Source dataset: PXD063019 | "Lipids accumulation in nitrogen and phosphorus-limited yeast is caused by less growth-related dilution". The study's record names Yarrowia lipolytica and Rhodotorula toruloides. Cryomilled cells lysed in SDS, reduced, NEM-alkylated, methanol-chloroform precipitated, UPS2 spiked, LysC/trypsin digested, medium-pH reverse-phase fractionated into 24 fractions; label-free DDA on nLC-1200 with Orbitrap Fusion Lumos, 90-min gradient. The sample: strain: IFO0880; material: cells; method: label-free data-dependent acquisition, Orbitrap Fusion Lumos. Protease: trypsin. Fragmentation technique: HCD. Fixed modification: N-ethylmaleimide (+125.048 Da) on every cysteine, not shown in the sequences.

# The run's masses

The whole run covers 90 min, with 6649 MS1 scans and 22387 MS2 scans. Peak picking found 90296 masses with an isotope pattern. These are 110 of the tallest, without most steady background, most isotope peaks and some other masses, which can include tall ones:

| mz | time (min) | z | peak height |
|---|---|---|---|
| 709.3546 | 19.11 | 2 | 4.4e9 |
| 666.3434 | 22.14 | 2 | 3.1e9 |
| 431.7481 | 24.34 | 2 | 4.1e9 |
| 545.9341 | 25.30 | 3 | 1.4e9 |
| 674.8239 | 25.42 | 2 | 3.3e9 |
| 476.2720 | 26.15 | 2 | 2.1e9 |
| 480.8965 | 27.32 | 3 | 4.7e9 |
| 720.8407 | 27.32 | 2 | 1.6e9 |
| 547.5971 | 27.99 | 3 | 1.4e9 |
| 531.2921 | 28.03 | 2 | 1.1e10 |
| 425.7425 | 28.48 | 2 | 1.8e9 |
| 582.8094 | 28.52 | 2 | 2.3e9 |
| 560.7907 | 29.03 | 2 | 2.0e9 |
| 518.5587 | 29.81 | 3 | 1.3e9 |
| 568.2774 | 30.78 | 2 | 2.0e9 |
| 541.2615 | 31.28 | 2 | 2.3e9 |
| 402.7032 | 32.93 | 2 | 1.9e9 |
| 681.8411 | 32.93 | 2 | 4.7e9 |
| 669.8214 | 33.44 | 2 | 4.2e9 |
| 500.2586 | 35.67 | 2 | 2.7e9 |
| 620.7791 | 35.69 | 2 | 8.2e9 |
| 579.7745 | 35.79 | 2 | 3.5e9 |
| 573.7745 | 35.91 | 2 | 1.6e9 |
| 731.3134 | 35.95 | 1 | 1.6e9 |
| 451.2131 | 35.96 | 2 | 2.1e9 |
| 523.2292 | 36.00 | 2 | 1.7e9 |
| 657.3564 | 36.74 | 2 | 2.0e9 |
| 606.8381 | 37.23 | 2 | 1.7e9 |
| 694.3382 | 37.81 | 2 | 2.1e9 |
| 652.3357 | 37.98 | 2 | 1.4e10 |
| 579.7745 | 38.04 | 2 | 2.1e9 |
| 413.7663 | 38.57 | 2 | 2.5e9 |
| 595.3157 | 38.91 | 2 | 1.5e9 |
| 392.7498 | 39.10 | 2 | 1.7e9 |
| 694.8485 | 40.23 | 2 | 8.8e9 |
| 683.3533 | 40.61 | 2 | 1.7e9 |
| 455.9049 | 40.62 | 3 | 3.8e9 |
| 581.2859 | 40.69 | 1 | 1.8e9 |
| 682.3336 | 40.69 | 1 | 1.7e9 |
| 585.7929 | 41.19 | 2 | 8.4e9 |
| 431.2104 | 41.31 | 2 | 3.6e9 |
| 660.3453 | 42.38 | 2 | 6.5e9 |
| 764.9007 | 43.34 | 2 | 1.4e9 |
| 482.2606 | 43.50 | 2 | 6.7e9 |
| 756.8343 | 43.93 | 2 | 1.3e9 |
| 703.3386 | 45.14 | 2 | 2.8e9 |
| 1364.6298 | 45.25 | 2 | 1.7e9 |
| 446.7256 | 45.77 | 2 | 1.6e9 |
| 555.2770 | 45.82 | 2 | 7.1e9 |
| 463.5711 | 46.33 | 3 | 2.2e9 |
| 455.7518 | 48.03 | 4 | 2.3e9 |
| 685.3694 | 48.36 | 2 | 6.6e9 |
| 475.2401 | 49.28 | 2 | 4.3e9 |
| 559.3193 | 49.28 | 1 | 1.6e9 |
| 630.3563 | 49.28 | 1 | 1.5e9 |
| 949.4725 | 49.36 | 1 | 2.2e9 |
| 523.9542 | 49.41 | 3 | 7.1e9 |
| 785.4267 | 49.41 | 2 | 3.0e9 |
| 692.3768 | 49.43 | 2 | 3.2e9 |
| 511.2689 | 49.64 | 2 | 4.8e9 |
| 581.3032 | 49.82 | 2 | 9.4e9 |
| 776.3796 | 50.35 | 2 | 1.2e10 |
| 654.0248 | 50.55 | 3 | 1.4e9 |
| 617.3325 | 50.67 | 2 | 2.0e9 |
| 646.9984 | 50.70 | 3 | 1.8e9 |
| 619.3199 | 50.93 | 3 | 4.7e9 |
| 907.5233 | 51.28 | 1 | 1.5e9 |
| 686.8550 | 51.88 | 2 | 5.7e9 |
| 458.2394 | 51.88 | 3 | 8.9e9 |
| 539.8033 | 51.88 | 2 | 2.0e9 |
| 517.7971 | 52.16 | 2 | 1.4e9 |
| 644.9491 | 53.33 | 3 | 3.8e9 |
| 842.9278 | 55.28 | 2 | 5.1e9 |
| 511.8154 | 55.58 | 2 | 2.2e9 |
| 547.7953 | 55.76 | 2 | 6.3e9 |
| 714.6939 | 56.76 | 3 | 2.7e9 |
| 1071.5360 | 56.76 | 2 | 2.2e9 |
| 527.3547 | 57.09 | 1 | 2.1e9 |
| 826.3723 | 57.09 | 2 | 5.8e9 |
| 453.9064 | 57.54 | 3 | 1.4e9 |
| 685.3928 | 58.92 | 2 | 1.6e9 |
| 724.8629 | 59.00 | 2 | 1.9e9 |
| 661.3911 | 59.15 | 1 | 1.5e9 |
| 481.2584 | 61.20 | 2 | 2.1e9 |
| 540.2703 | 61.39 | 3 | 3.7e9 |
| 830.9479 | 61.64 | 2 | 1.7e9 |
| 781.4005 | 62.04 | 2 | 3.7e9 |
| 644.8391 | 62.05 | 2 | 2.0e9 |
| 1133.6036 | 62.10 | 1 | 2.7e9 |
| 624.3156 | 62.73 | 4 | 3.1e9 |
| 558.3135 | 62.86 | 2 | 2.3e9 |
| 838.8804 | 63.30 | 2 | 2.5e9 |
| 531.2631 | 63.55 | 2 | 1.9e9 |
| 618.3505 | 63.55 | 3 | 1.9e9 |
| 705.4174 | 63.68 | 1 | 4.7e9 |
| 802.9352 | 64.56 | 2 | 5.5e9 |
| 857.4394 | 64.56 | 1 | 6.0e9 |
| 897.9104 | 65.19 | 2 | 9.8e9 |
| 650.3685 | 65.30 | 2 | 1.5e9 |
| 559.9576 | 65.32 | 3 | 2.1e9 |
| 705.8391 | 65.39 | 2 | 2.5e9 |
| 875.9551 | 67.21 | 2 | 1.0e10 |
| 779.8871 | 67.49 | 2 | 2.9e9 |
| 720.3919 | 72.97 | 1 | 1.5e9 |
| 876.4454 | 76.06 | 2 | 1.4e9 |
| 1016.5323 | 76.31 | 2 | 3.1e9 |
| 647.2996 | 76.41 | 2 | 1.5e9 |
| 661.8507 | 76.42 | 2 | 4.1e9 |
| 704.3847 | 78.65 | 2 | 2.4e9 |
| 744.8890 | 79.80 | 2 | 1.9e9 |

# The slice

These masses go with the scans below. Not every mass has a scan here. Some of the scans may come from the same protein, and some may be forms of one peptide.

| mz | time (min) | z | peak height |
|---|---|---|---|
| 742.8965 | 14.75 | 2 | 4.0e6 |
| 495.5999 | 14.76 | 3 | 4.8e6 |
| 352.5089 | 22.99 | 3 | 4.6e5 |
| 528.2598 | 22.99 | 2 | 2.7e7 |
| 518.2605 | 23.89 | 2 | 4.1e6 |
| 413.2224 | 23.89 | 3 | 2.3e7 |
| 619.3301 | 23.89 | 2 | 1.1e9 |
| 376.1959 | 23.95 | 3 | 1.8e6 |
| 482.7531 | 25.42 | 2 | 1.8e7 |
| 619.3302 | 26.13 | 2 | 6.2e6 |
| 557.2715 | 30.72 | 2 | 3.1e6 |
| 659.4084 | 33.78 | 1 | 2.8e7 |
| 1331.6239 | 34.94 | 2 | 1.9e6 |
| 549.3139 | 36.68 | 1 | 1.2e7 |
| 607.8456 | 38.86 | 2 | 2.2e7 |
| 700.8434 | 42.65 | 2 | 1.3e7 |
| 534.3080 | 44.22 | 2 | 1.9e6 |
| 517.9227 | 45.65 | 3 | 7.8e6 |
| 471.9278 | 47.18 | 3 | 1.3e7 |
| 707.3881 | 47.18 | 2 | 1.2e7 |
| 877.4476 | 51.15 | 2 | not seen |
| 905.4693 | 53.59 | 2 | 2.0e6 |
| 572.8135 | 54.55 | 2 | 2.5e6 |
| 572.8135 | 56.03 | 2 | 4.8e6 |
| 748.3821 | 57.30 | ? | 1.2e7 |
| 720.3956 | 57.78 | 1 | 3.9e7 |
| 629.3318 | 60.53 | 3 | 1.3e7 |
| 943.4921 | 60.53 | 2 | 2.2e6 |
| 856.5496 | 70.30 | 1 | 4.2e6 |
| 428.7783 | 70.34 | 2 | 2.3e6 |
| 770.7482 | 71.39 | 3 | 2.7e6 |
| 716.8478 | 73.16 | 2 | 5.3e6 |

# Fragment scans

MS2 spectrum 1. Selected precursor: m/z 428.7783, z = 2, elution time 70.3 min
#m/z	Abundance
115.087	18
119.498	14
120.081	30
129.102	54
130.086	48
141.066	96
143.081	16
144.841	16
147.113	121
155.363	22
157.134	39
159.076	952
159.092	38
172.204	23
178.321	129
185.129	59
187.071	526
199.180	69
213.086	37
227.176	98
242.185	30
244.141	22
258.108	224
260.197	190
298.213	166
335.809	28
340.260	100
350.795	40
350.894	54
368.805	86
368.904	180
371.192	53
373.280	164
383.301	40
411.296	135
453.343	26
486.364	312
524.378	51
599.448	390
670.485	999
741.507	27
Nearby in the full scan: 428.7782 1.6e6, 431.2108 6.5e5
What it could be:
* DAALLLLK, secure
Assignments:
mz,ion
115.087,internal AA-CO
129.102,y1-H2O
130.086,y1-NH3
143.081,internal AA
147.113,y1
157.134,internal AL-CO
159.076,a2
185.129,internal AL
187.071,b2
199.180,internal LL-CO
227.176,internal LL
242.185,y2-H2O
258.108,b3
260.197,y2
298.213,internal ALL
340.260,internal LLL
371.192,b4
373.280,y3
411.296,internal ALLL
453.343,internal LLLL
486.364,y4
599.448,y5
670.485,y6

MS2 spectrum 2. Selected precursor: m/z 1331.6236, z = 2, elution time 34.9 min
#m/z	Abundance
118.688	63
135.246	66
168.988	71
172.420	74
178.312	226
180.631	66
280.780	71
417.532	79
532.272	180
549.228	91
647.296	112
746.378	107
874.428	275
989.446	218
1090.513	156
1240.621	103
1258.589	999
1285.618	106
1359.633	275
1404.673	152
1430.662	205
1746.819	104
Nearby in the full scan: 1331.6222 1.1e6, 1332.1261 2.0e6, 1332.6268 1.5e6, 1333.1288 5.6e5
What it could be: unassigned

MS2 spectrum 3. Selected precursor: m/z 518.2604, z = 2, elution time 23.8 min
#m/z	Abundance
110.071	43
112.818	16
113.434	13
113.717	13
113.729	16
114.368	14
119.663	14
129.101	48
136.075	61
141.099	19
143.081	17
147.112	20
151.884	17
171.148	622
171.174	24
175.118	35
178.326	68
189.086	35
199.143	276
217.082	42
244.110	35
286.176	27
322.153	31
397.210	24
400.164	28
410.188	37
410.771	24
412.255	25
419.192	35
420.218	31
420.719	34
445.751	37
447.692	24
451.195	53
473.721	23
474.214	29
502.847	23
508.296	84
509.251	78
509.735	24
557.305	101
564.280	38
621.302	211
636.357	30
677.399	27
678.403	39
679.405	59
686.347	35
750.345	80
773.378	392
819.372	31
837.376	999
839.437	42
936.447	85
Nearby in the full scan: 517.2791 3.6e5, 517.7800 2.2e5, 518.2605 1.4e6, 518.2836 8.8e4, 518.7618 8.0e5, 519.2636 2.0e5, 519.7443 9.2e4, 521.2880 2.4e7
What it could be:
* VVSEGIEM[Oxidation]R, secure
Assignments:
mz,ion
171.148,a2
175.118,y1
189.086,internal SE-CO
199.143,b2
217.082,internal SE
286.176,b3
322.153,y2
397.210,b4-H2O
410.188,y7-H2O^2
419.192,y7^2
451.195,y3
509.251,precursor-H2O^2
557.305,y5-CH4SO
564.280,y4
621.302,y5
686.347,y6-CH4SO
750.345,y6
773.378,y7-CH4SO
819.372,y7-H2O
837.376,y7
936.447,y8

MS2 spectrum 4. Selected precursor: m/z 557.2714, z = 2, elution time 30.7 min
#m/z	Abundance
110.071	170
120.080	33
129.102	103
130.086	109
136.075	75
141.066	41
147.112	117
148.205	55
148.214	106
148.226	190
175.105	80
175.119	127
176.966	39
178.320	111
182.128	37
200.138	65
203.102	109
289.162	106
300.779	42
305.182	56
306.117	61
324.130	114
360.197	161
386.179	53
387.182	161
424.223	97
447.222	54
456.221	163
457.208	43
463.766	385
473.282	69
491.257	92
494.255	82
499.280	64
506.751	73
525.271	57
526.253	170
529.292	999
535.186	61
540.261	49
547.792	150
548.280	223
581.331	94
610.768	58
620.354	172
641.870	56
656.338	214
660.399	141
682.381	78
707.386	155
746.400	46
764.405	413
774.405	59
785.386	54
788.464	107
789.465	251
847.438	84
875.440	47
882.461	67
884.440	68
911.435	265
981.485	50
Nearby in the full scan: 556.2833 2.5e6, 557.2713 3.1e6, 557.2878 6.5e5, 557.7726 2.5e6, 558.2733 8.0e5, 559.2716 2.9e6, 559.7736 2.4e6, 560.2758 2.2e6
What it could be:
* TTM[Oxidation]GSFIANR, secure
Assignments:
mz,ion
120.080,Imm-F
175.105,a2
175.119,y1
203.102,b2
289.162,y2
360.197,y3
424.223,y8-CH4SO^2
447.222,y8-H2O^2
456.221,y8^2
473.282,y4
506.751,y9^2
525.271,precursor-CH4SO^2
620.354,y5
707.386,y6
746.400,y7-H2O
764.405,y7
847.438,y8-CH4SO
911.435,y8

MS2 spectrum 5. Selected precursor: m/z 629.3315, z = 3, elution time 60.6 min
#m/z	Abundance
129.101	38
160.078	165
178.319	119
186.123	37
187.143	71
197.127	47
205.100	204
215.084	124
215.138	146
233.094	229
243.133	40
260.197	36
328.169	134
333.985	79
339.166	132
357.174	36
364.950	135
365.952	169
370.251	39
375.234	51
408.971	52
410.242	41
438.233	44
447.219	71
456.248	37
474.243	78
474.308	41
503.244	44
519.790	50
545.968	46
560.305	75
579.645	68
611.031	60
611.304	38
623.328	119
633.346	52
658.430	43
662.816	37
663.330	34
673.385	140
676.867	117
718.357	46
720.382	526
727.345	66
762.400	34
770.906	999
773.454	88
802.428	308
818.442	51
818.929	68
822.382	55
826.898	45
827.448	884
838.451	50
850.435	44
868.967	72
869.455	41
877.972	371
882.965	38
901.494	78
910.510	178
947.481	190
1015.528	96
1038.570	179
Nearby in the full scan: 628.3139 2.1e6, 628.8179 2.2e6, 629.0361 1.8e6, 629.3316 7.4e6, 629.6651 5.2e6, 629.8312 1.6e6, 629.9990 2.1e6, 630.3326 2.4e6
What it could be:
* MTLTSSNIQHDALVLSR, secure
Assignments:
mz,ion
187.143,internal TL-CO
197.127,internal TL-H2O
205.100,a2
215.084,b2-H2O
215.138,internal TL
233.094,b2
328.169,b3-H2O
375.234,y3
447.219,b4
474.308,y4
519.790,y9^2
623.328,precursor-H2O^3
633.346,y11^2
658.430,y6
676.867,y12^2
720.382,y13^2
762.400,y14-NH3^2
770.906,y14^2
773.454,y7
818.442,y15-H2O^2
818.929,y15-NH3^2
827.448,y15^2
868.967,y16-H2O^2
869.455,y16-NH3^2
877.972,y16^2
910.510,y8
1038.570,y9

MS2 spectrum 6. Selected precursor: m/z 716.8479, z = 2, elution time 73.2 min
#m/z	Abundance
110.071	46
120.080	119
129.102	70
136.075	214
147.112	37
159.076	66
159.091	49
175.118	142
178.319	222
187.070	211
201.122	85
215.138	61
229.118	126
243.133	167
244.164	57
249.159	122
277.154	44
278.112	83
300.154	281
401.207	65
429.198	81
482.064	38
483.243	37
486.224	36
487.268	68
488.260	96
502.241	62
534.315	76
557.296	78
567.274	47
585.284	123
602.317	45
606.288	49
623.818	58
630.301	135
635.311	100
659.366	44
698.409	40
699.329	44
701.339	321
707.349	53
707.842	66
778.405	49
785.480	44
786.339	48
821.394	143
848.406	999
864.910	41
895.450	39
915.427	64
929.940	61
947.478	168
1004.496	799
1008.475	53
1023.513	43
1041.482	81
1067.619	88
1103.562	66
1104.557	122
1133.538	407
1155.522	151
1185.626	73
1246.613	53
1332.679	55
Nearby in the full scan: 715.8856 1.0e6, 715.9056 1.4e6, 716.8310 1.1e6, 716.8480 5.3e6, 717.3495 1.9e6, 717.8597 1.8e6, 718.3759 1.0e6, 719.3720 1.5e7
What it could be:
* GELEGVFAQCVR, secure
Assignments:
mz,ion
120.080,Imm-F
159.076,a2
175.118,y1
187.070,b2
215.138,internal EL-CO
243.133,internal EL
300.154,b3
429.198,b4
486.224,b5
502.241,y3
567.274,y9^2
585.284,b6
623.818,y10^2
630.301,y4
701.339,y5
707.842,precursor-H2O^2
848.406,y6
947.478,y7
1004.496,y8
1133.538,y9
1246.613,y10

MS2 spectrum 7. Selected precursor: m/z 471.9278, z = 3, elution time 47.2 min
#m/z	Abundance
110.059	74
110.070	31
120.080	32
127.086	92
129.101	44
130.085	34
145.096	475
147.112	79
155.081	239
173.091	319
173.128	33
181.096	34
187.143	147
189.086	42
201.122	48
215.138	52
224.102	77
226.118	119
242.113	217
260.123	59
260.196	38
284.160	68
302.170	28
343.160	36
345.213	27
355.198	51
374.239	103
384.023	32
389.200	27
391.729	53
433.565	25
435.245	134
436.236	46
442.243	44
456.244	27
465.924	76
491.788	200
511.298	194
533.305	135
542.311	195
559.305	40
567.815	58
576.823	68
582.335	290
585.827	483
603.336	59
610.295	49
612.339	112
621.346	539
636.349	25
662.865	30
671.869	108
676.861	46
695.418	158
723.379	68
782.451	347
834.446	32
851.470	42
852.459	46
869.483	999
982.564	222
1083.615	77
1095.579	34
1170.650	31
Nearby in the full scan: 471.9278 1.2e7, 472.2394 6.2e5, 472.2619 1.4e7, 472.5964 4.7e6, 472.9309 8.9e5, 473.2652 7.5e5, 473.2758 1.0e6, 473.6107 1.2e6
What it could be:
* ATASTISSLAHNLK, secure
Assignments:
mz,ion
110.070,Imm-H
129.101,y1-H2O
130.085,y1-NH3
145.096,a2
147.112,y1
155.081,b2-H2O
173.091,b2
173.128,internal IS-CO
187.143,internal TI-CO
189.086,internal ST
201.122,internal IS
215.138,internal TI
226.118,b3-H2O
242.113,internal TAS-H2O
260.123,internal TAS
260.196,y2
284.160,internal STI-H2O
302.170,internal STI
374.239,y3
389.200,internal STIS
391.729,y7^2
435.245,y8^2
465.924,precursor-H2O^3
491.788,y9^2
511.298,y4
533.305,y10-H2O^2
542.311,y10^2
576.823,y11-H2O^2
582.335,y5
585.827,y11^2
612.339,y12-H2O^2
621.346,y12^2
662.865,y13-H2O^2
671.869,y13^2
695.418,y6
782.451,y7
851.470,y8-H2O
852.459,y8-NH3
869.483,y8
982.564,y9
1083.615,y10
1170.650,y11

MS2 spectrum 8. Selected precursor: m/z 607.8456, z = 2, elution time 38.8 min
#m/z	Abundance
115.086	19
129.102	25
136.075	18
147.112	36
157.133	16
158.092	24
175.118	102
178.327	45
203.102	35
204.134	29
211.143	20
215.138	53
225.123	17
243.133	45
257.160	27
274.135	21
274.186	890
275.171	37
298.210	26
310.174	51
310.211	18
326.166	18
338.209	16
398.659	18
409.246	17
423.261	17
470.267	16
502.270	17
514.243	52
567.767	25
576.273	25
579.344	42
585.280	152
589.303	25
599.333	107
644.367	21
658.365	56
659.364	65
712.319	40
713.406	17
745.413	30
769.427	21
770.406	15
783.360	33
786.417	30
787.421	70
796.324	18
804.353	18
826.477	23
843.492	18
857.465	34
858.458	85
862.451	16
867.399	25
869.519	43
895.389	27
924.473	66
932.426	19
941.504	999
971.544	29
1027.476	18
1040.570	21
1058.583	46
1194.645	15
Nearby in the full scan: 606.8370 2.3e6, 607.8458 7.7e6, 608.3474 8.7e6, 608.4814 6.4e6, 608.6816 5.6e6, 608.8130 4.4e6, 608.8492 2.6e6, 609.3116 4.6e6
What it could be:
* RALETAALDVR, secure
Assignments:
mz,ion
158.092,y1-NH3
175.118,y1
215.138,internal LE-CO
225.123,internal LE-H2O
243.133,internal LE
257.160,y2-NH3
274.186,y2
470.267,b4
599.333,precursor-NH3^2
644.367,y6
745.413,y7
826.477,b8
924.473,b9-NH3
941.504,b9
1040.570,b10
1058.583,y10

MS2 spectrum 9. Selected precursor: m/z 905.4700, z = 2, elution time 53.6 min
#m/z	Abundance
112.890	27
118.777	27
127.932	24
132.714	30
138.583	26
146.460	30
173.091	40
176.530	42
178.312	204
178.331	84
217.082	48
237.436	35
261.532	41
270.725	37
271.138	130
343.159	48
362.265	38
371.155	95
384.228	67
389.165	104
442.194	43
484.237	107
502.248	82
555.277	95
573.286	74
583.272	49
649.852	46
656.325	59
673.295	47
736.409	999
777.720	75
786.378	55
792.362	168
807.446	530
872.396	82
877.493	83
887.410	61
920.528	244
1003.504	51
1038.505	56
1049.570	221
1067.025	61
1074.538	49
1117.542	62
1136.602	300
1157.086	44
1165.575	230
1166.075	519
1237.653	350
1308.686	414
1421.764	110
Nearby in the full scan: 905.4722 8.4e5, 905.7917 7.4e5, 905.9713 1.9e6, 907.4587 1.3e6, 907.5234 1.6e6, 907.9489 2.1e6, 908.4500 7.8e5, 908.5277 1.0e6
What it could be:
* TASEIATSELAPTH[Oxidation]PIR, uncertain
* TASEIATSELAPTHP[Oxidation]IR, outside chance
* TASEIATSELAP[Oxidation]THPIR, outside chance
The peaks do not settle the modification site.
Assignments for the leading candidate:
mz,ion
173.091,b2
217.082,internal SE
371.155,b4-H2O
389.165,b4
484.237,b5-H2O
502.248,b5
555.277,b6-H2O
573.286,b6
656.325,b7-H2O
736.409,y6
807.446,y7
872.396,b9-H2O
920.528,y8
1049.570,y9
1074.538,b11
1136.602,y10
1237.653,y11
1308.686,y12
1421.764,y13

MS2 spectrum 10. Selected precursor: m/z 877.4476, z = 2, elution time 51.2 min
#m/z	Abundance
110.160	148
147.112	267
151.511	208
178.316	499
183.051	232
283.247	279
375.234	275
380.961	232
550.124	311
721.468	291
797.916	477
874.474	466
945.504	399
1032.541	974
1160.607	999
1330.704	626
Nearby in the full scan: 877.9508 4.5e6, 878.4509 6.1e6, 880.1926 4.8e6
What it could be:
* YLM[Oxidation]GLQSASNAGAVVTR, probable
Assignments:
mz,ion
375.234,y3
874.474,y9
945.504,y10
1032.541,y11
1160.607,y12
1330.704,y14

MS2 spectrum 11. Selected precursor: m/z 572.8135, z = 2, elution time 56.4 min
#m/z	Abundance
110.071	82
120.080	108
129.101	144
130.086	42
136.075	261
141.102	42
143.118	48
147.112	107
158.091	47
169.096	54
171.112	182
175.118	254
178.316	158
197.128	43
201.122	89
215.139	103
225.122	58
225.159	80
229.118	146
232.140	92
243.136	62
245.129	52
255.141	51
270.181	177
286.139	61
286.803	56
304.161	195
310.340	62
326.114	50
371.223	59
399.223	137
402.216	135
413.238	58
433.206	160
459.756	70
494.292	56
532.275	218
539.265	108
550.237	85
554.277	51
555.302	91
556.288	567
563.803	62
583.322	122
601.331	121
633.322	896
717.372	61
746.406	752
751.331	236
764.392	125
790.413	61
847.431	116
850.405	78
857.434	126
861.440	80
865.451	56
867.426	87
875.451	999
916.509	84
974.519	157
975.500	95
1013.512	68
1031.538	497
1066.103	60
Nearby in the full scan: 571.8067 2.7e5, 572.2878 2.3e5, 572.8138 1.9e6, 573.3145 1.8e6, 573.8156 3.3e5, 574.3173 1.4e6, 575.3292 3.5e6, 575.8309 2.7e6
What it could be:
* LGVELTVEER, secure
Assignments:
mz,ion
143.118,a2
158.091,y1-NH3
171.112,b2
175.118,y1
197.128,internal LT-H2O
201.122,internal TV
215.139,internal LT
225.122,internal EL-H2O
229.118,internal VE
243.136,internal EL
270.181,b3
286.139,internal GVE
304.161,y2
399.223,b4
433.206,y3
494.292,b5-H2O
532.275,y4
563.803,precursor-H2O^2
633.322,y5
746.406,y6
857.434,y7-H2O
875.451,y7
974.519,y8
1013.512,y9-H2O
1031.538,y9

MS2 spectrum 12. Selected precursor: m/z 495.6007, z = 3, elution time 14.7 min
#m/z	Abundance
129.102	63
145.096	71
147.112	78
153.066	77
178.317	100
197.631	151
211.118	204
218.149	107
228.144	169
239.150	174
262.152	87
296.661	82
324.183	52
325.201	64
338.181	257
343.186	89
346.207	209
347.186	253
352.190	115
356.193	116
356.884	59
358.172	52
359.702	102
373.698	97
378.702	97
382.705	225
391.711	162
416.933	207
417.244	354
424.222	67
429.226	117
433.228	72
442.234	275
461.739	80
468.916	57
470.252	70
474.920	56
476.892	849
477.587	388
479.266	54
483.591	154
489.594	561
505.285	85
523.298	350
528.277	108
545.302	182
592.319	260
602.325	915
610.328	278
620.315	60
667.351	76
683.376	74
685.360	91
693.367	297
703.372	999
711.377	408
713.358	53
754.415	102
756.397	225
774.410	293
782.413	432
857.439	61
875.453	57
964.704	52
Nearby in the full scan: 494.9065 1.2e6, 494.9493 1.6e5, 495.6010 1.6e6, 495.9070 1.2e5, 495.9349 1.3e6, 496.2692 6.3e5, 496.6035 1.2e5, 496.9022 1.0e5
What it could be:
* ARPPTSTATGQAGAAK, secure
Assignments:
mz,ion
129.102,y1-H2O
145.096,y3^2
147.112,y1
211.118,b2-NH3
218.149,y2
228.144,b2
262.152,b5^2
296.661,b6-H2O^2
325.201,b3
343.186,y8-H2O^2
346.207,y4
347.186,b7-H2O^2
352.190,y8^2
356.193,b7^2
358.172,internal ATGQ
378.702,y9-H2O^2
382.705,b8-H2O^2
391.711,b8^2
417.244,y5
429.226,y10-H2O^2
433.228,b9-H2O^2
442.234,b9^2
461.739,b10-H2O^2
489.594,precursor-H2O^3
505.285,b5-H2O
523.298,b5
528.277,y6-NH3
545.302,y6
592.319,b6-H2O
602.325,y7
610.328,b6
620.315,y14-H2O^2
685.360,y8-H2O
693.367,b7-H2O
703.372,y8
711.377,b7
754.415,a8
756.397,y9-H2O
774.410,y9
782.413,b8
857.439,y10-H2O
875.453,y10

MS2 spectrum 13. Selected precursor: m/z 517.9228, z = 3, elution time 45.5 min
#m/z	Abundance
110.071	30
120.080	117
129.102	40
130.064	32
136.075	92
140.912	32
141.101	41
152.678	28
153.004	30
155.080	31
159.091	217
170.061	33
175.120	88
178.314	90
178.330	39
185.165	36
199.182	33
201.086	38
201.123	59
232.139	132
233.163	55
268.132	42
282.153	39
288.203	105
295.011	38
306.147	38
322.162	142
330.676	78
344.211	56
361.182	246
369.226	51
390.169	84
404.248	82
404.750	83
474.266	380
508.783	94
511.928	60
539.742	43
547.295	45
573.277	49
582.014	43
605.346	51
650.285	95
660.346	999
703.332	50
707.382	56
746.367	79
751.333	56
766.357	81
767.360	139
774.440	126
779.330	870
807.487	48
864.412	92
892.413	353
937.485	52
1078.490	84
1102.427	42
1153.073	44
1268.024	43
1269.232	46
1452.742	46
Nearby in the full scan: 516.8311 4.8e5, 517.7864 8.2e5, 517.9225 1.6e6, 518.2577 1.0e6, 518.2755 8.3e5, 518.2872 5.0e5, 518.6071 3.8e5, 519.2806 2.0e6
What it could be:
* YRSENEIWLEGR, secure
Assignments:
mz,ion
136.075,Imm-Y
159.091,Imm-W
175.120,y1
232.139,y2
322.162,y5-NH3^2
330.676,y5^2
361.182,y3
390.169,b6^2
474.266,y4
539.742,b8^2
573.277,y9^2
650.285,b5
660.346,y5
751.333,a6
779.330,b6
892.413,b7
1078.490,b8

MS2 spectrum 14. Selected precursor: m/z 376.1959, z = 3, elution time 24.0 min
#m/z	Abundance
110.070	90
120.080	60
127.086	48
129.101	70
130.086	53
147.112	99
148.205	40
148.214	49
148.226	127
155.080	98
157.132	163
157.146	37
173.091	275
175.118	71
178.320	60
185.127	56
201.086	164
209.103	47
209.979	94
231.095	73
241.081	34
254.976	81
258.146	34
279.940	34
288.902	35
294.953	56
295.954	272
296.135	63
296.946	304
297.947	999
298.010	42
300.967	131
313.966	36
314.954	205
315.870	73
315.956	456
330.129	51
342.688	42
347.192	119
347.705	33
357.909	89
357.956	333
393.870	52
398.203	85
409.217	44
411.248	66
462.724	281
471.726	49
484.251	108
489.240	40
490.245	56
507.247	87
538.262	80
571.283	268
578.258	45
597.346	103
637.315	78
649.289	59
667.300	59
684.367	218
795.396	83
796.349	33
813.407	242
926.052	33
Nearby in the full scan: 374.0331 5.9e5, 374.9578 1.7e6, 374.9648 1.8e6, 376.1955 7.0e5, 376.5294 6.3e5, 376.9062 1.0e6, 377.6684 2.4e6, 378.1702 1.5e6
What it could be:
* LAEELSHAEK, secure
Assignments:
mz,ion
110.070,Imm-H
129.101,y1-H2O
130.086,y1-NH3
147.112,y1
157.132,a2
185.127,b2
258.146,y2-H2O
296.135,internal SHA
330.129,internal AEE
342.688,y6^2
347.192,y3
398.203,y7-H2O^2
409.217,internal LSHA
462.724,y8-H2O^2
471.726,y8^2
484.251,y4
507.247,y9^2
571.283,y5
684.367,y6
795.396,y7-H2O
813.407,y7

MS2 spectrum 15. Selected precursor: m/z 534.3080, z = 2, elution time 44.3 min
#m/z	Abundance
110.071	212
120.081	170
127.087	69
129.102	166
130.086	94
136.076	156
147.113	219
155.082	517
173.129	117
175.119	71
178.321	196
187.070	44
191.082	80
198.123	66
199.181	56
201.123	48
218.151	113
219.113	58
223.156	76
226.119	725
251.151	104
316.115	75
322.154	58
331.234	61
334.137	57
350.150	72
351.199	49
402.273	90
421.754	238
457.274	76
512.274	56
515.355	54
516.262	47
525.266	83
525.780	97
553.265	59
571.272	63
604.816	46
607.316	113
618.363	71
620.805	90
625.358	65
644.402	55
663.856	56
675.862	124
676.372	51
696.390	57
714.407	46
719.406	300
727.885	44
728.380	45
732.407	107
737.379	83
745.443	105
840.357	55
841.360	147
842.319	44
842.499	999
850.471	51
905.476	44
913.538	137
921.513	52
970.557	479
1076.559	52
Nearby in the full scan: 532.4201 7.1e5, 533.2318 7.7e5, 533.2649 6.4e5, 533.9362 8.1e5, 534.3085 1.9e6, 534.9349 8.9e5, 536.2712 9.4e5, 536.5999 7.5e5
What it could be:
* PGAPTEIALAK, secure
Assignments:
mz,ion
127.087,a2
129.102,y1-H2O
130.086,y1-NH3
147.113,y1
155.082,b2
198.123,a3
201.123,y2-NH3
218.151,y2
226.119,b3
331.234,y3
402.273,y4
421.754,y8^2
457.274,y9^2
512.274,internal PTEIA
515.355,y5
525.266,a6
553.265,b6
625.358,internal PTEIAL
644.402,y6
737.379,b8
745.443,y7
842.499,y8
850.471,b9
913.538,y9
921.513,b10
970.557,y10

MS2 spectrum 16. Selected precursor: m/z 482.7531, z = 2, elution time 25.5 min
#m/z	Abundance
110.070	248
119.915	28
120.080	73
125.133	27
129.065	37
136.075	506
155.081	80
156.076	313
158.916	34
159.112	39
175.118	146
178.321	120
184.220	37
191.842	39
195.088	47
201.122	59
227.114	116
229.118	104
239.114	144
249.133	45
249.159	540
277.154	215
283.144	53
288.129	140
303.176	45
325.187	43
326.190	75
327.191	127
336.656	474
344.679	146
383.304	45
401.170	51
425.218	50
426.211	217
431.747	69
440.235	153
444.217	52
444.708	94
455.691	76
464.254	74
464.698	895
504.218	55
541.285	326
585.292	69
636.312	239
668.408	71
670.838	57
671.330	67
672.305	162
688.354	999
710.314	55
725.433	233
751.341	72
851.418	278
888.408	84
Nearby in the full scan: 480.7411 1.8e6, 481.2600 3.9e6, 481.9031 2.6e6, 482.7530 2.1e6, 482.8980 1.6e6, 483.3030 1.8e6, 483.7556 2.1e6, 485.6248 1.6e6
What it could be:
* LYFTHQR, secure
Assignments:
mz,ion
110.070,Imm-H
120.080,Imm-F
136.075,Imm-Y
175.118,y1
239.114,internal TH
249.159,a2
277.154,b2
303.176,y2
344.679,y5^2
426.211,y6^2
440.235,y3
541.285,y4
671.330,y5-NH3
688.354,y5
851.418,y6

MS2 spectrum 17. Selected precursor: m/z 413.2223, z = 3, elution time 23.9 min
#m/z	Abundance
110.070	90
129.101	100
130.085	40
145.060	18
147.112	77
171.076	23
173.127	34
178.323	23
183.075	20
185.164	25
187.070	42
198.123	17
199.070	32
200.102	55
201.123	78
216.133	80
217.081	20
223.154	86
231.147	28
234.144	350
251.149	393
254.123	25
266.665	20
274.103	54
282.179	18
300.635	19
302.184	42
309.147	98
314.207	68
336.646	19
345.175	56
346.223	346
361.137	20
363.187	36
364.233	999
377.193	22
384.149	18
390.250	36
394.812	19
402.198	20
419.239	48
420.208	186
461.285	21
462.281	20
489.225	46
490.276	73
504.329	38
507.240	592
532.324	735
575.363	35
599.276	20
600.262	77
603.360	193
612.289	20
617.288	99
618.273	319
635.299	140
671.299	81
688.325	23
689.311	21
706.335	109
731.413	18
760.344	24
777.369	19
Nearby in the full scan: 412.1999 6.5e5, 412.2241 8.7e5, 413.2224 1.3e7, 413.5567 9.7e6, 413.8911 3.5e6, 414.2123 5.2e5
What it could be:
* HLIPAAQSGESK, secure
Assignments:
mz,ion
110.070,Imm-H
129.101,y1-H2O
130.085,y1-NH3
145.060,internal SG
147.112,y1
187.070,internal GE
199.070,internal ES-H2O
200.102,internal AQ
216.133,y2-H2O
217.081,internal ES
223.154,a2
231.147,b4^2
234.144,y2
251.149,b2
254.123,y5^2
266.665,b5^2
274.103,internal SGE
282.179,internal IPA
302.184,b6^2
309.147,y6-H2O^2
345.175,y3-H2O
346.223,b3-H2O
361.137,internal SGES
363.187,y3
364.233,b3
402.198,y4-H2O
420.208,y4
461.285,b4
489.225,y5-H2O
504.329,a5
507.240,y5
532.324,b5
575.363,a6
603.360,b6
617.288,y6-H2O
618.273,y6-NH3
635.299,y6
688.325,y7-H2O
689.311,y7-NH3
706.335,y7
731.413,b7
760.344,y8-NH3
777.369,y8

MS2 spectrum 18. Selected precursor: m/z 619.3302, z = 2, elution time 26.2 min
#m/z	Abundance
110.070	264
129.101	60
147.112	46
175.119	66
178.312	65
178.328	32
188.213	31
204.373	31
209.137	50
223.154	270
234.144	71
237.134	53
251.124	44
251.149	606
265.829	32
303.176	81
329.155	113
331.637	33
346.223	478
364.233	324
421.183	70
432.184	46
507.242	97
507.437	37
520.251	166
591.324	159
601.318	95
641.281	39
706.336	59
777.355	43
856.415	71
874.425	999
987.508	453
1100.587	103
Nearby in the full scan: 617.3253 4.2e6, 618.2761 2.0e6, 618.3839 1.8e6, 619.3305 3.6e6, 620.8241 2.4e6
Same neutral mass as scan 17, at another charge, but 2 min later. The peaks in common include that scan's b2, b3, y1, y2, y5 and y7.
What it could be:
* HLIPAAQSGESK, secure
Assignments:
mz,ion
110.070,Imm-H
129.101,y1-H2O
147.112,y1
223.154,a2
234.144,y2
251.149,b2
346.223,b3-H2O
364.233,b3
507.242,y5
706.336,y7
856.415,y9-H2O
874.425,y9
987.508,y10
1100.587,y11

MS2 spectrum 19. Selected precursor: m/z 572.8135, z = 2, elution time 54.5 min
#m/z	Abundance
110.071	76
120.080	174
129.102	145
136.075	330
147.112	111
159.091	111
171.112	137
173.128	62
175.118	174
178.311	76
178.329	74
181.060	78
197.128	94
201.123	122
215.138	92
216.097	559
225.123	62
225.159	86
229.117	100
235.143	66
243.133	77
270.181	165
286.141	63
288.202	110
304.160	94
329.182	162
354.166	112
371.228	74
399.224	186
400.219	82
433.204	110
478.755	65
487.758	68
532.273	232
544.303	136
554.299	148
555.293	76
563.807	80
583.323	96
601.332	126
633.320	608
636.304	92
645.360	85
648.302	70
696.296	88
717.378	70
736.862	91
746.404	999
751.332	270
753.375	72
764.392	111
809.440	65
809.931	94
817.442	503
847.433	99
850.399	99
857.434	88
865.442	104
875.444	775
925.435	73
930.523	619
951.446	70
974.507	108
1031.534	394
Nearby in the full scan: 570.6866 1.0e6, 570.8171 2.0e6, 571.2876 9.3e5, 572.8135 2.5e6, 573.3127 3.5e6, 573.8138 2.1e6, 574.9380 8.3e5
Same precursor as scan 11, but 2 min earlier. Recurring here: that scan's y2, y3, y4, y5, y6, y7, y8 and y9.
What it could be:
* LGVELTVEER, secure
Assignments:
mz,ion
171.112,b2
173.128,internal TV-CO
175.118,y1
197.128,internal LT-H2O
201.123,internal TV
215.138,internal LT
225.123,internal EL-H2O
229.117,internal VE
243.133,internal EL
270.181,b3
286.141,internal GVE
304.160,y2
371.228,a4
399.224,b4
433.204,y3
478.755,y8-H2O^2
487.758,y8^2
532.273,y4
563.807,precursor-H2O^2
633.320,y5
746.404,y6
857.434,y7-H2O
875.444,y7
974.507,y8
1031.534,y9

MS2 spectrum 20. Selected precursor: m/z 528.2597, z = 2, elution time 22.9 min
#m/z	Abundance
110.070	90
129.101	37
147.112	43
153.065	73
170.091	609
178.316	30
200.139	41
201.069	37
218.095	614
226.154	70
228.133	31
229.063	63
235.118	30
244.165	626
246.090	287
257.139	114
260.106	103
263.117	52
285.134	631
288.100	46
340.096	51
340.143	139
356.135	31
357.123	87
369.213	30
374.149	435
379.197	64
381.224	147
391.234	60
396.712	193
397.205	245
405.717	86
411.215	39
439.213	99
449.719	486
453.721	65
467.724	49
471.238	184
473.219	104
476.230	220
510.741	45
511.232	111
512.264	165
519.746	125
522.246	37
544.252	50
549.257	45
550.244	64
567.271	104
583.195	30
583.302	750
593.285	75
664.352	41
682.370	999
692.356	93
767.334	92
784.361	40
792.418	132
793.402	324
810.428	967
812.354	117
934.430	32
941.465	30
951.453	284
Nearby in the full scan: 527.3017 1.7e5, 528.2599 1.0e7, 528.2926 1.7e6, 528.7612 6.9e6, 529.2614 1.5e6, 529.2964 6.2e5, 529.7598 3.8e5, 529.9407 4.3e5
What it could be:
* NMQVAMHPK, secure
Assignments:
mz,ion
110.070,Imm-H
129.101,y1-H2O
147.112,y1
200.139,internal QV-CO
218.095,a2
226.154,y2-H2O
228.133,internal QV
229.063,b2-NH3
235.118,internal HP
244.165,y2
246.090,b2
260.106,internal MQ
340.143,internal AMH
356.135,b3-H2O
357.123,b3-NH3
374.149,b3
381.224,y3
397.205,y7-NH3^2
405.717,y7^2
439.213,internal VAMH
471.238,y8^2
473.219,b4
512.264,y4
519.746,precursor-NH3^2
544.252,b5
583.302,y5
682.370,y6
784.361,a7
793.402,y7-NH3
810.428,y7
812.354,b7
941.465,y8

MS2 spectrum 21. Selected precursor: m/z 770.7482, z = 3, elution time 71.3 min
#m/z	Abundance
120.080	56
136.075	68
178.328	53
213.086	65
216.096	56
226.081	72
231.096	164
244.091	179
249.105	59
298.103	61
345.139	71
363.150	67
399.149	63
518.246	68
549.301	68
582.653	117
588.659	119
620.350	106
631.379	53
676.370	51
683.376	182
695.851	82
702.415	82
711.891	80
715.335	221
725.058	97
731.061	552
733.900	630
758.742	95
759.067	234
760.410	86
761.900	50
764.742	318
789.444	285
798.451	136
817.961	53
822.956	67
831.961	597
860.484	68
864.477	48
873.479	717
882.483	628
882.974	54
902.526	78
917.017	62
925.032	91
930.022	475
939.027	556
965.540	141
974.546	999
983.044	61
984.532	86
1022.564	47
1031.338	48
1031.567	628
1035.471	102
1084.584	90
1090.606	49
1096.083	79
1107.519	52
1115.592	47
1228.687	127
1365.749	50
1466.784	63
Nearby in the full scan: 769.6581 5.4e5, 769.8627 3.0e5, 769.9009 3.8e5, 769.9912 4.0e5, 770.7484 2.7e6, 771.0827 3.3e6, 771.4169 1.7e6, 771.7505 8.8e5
What it could be:
* AAAEESRPPPTLTSLSAETLLR, probable
Assignments:
mz,ion
631.379,y5
695.851,b14-H2O^2
702.415,y6
715.335,b7
764.742,precursor-H2O^3
789.444,y7
798.451,y15^2
902.526,y8
984.532,y18^2
1084.584,y20^2
1090.606,y10

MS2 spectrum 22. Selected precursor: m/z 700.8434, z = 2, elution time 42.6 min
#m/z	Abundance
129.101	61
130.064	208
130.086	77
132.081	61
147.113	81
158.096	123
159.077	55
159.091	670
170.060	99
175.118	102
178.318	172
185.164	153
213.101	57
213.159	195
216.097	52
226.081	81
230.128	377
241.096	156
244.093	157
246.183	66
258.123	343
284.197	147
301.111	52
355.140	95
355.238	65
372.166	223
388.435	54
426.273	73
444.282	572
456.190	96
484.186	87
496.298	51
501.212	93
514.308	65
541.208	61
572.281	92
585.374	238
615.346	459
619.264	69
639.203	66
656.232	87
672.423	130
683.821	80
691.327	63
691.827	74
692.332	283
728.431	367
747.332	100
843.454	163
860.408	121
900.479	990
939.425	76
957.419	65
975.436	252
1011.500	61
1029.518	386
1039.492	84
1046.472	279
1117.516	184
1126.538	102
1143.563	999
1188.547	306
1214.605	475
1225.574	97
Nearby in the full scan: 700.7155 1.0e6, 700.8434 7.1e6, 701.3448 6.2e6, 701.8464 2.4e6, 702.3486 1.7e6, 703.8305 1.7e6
What it could be:
* WANEGDLGNPTVK, secure
Assignments:
mz,ion
129.101,y1-H2O
130.086,y1-NH3
147.113,y1
159.091,Imm-W
216.097,internal NE-CO
226.081,internal NE-H2O
230.128,a2
244.093,internal NE
246.183,y2
258.123,b2
301.111,internal NEG
355.140,b3-NH3
372.166,b3
426.273,y4-H2O
444.282,y4
484.186,b4-NH3
501.212,b4
541.208,b5-NH3
572.281,y11^2
615.346,y6
656.232,b6-NH3
692.332,precursor-NH3^2
728.431,y7
843.454,y8
900.479,y9
1011.500,y10-H2O
1029.518,y10
1126.538,y11-NH3
1143.563,y11
1214.605,y12

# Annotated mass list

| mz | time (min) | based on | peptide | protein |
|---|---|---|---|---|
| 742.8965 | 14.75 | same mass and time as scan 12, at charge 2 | ARPPTSTATGQAGAAK | BY PROTMAP: gi|647397490|emb|CDR40527.1| RHTO0S05e04566g1_1 [Rhodosporidium toruloides] (A0A0K3CK21) |
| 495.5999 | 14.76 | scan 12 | ARPPTSTATGQAGAAK | BY PROTMAP: gi|647397490|emb|CDR40527.1| RHTO0S05e04566g1_1 [Rhodosporidium toruloides] (A0A0K3CK21) |
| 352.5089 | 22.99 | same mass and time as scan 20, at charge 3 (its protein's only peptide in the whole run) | NMQVAMHPK | Uncharacterized protein (A0A511KPC3) (rests on one peptide) |
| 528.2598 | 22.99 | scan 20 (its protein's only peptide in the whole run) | NMQVAMHPK | Uncharacterized protein (A0A511KPC3) (rests on one peptide) |
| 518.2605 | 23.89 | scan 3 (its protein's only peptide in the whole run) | VVSEGIEM[Oxidation]R | Kynurenine 3-monooxygenase (A0A0K3C8J6) (rests on one peptide) |
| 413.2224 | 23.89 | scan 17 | HLIPAAQSGESK | RHTO0S04e00562g1_1 (A0A061AWI4) |
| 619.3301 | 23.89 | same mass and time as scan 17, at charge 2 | HLIPAAQSGESK | RHTO0S04e00562g1_1 (A0A061AWI4) |
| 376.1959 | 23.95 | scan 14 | LAEELSHAEK | BY PROTMAP: gi|647397490|emb|CDR40527.1| RHTO0S05e04566g1_1 [Rhodosporidium toruloides] (A0A0K3CK21) |
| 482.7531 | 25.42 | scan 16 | LYFTHQR | BY PROTMAP: gi|342321222|gb|EGU13157.1| Nucleoporin [Rhodotorula glutinis ATCC 204091] (A0A0K3CK19) |
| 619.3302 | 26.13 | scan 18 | HLIPAAQSGESK | RHTO0S04e00562g1_1 (A0A061AWI4) |
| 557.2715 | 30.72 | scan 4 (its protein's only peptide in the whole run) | TTM[Oxidation]GSFIANR | Proteasome subunit beta (A0A0K3CCR2) (rests on one peptide) |
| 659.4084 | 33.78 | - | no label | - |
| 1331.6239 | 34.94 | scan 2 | no label | - |
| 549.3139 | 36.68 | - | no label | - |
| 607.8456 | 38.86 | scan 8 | RALETAALDVR | BY PROTMAP: gi|647400271|emb|CDR45588.1| RHTO0S11e02322g1_1 [Rhodosporidium toruloides] (A0A0K3CA99) |
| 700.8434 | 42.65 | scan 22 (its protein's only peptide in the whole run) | WANEGDLGNPTVK | D-xylose 1-dehydrogenase (NADP(+), D-xylono-1,5-lactone-forming) (A0A0K3CKJ4) (rests on one peptide) |
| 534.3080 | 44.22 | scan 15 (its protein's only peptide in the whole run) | PGAPTEIALAK | Uncharacterized protein (A0A0K3CMQ6) (rests on one peptide) |
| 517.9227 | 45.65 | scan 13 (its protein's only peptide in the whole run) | YRSENEIWLEGR | RHTO0S04e02344g1_1 (A0A061AUU1) (rests on one peptide) |
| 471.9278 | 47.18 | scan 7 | ATASTISSLAHNLK | BY PROTMAP: gi|647397490|emb|CDR40527.1| RHTO0S05e04566g1_1 [Rhodosporidium toruloides] (A0A0K3CK21) |
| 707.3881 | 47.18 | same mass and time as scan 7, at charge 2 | ATASTISSLAHNLK | BY PROTMAP: gi|647397490|emb|CDR40527.1| RHTO0S05e04566g1_1 [Rhodosporidium toruloides] (A0A0K3CK21) |
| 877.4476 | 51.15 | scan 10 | YLM[Oxidation]GLQSASNAGAVVTR | BY PROTMAP: gi|342321222|gb|EGU13157.1| Nucleoporin [Rhodotorula glutinis ATCC 204091] (A0A0K3CK19) |
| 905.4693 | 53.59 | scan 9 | TASEIATSELAPTH[Oxidation]PIR (uncertain) | RHTO0S04e00562g1_1 (A0A061AWI4), if the peptide is right |
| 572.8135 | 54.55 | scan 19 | LGVELTVEER | RHTO0S04e00562g1_1 (A0A061AWI4) |
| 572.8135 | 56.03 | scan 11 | LGVELTVEER | RHTO0S04e00562g1_1 (A0A061AWI4) |
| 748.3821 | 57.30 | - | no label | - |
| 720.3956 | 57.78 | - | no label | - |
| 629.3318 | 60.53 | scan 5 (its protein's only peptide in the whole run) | MTLTSSNIQHDALVLSR | Uncharacterized protein (A0A2T0AFX5) (rests on one peptide) |
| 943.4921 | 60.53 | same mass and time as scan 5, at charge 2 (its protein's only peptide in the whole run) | MTLTSSNIQHDALVLSR | Uncharacterized protein (A0A2T0AFX5) (rests on one peptide) |
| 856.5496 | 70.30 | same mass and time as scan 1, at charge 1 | DAALLLLK | BY PROTMAP: gi|647397490|emb|CDR40527.1| RHTO0S05e04566g1_1 [Rhodosporidium toruloides] (A0A0K3CK21) |
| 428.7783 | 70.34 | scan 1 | DAALLLLK | BY PROTMAP: gi|647397490|emb|CDR40527.1| RHTO0S05e04566g1_1 [Rhodosporidium toruloides] (A0A0K3CK21) |
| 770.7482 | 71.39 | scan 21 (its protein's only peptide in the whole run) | AAAEESRPPPTLTSLSAETLLR | Uncharacterized protein (A0A2T0A5W7) (rests on one peptide) |
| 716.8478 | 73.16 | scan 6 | GELEGVFAQCVR | BY PROTMAP: gi|647397490|emb|CDR40527.1| RHTO0S05e04566g1_1 [Rhodosporidium toruloides] (A0A0K3CK21) |

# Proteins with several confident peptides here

- Scans 1, 6, 7, 12 and 14: 5 peptides of BY PROTMAP: gi|647397490|emb|CDR40527.1| RHTO0S05e04566g1_1 [Rhodosporidium toruloides] (FGENESH: predicted gene_6.354, A0A0K3CK21). These scans cover residues 25-34, 81-94, 392-403, 597-612 and 927-934 of its 1106 residues.
- Scans 10 and 16: 2 peptides of BY PROTMAP: gi|342321222|gb|EGU13157.1| Nucleoporin [Rhodotorula glutinis ATCC 204091] (FGENESH: predicted gene_12.65, A0A0K3CK19). These scans cover residues 941-947 and 1912-1928 of its 1940 residues.
- Scans 11, 17, 18 and 19: 2 peptides of RHTO0S04e00562g1_1 (RHTO0S_04e00562g, A0A061AWI4). These scans cover residues 38-47 and 112-123 of its 266 residues. Scan 9 may belong here too.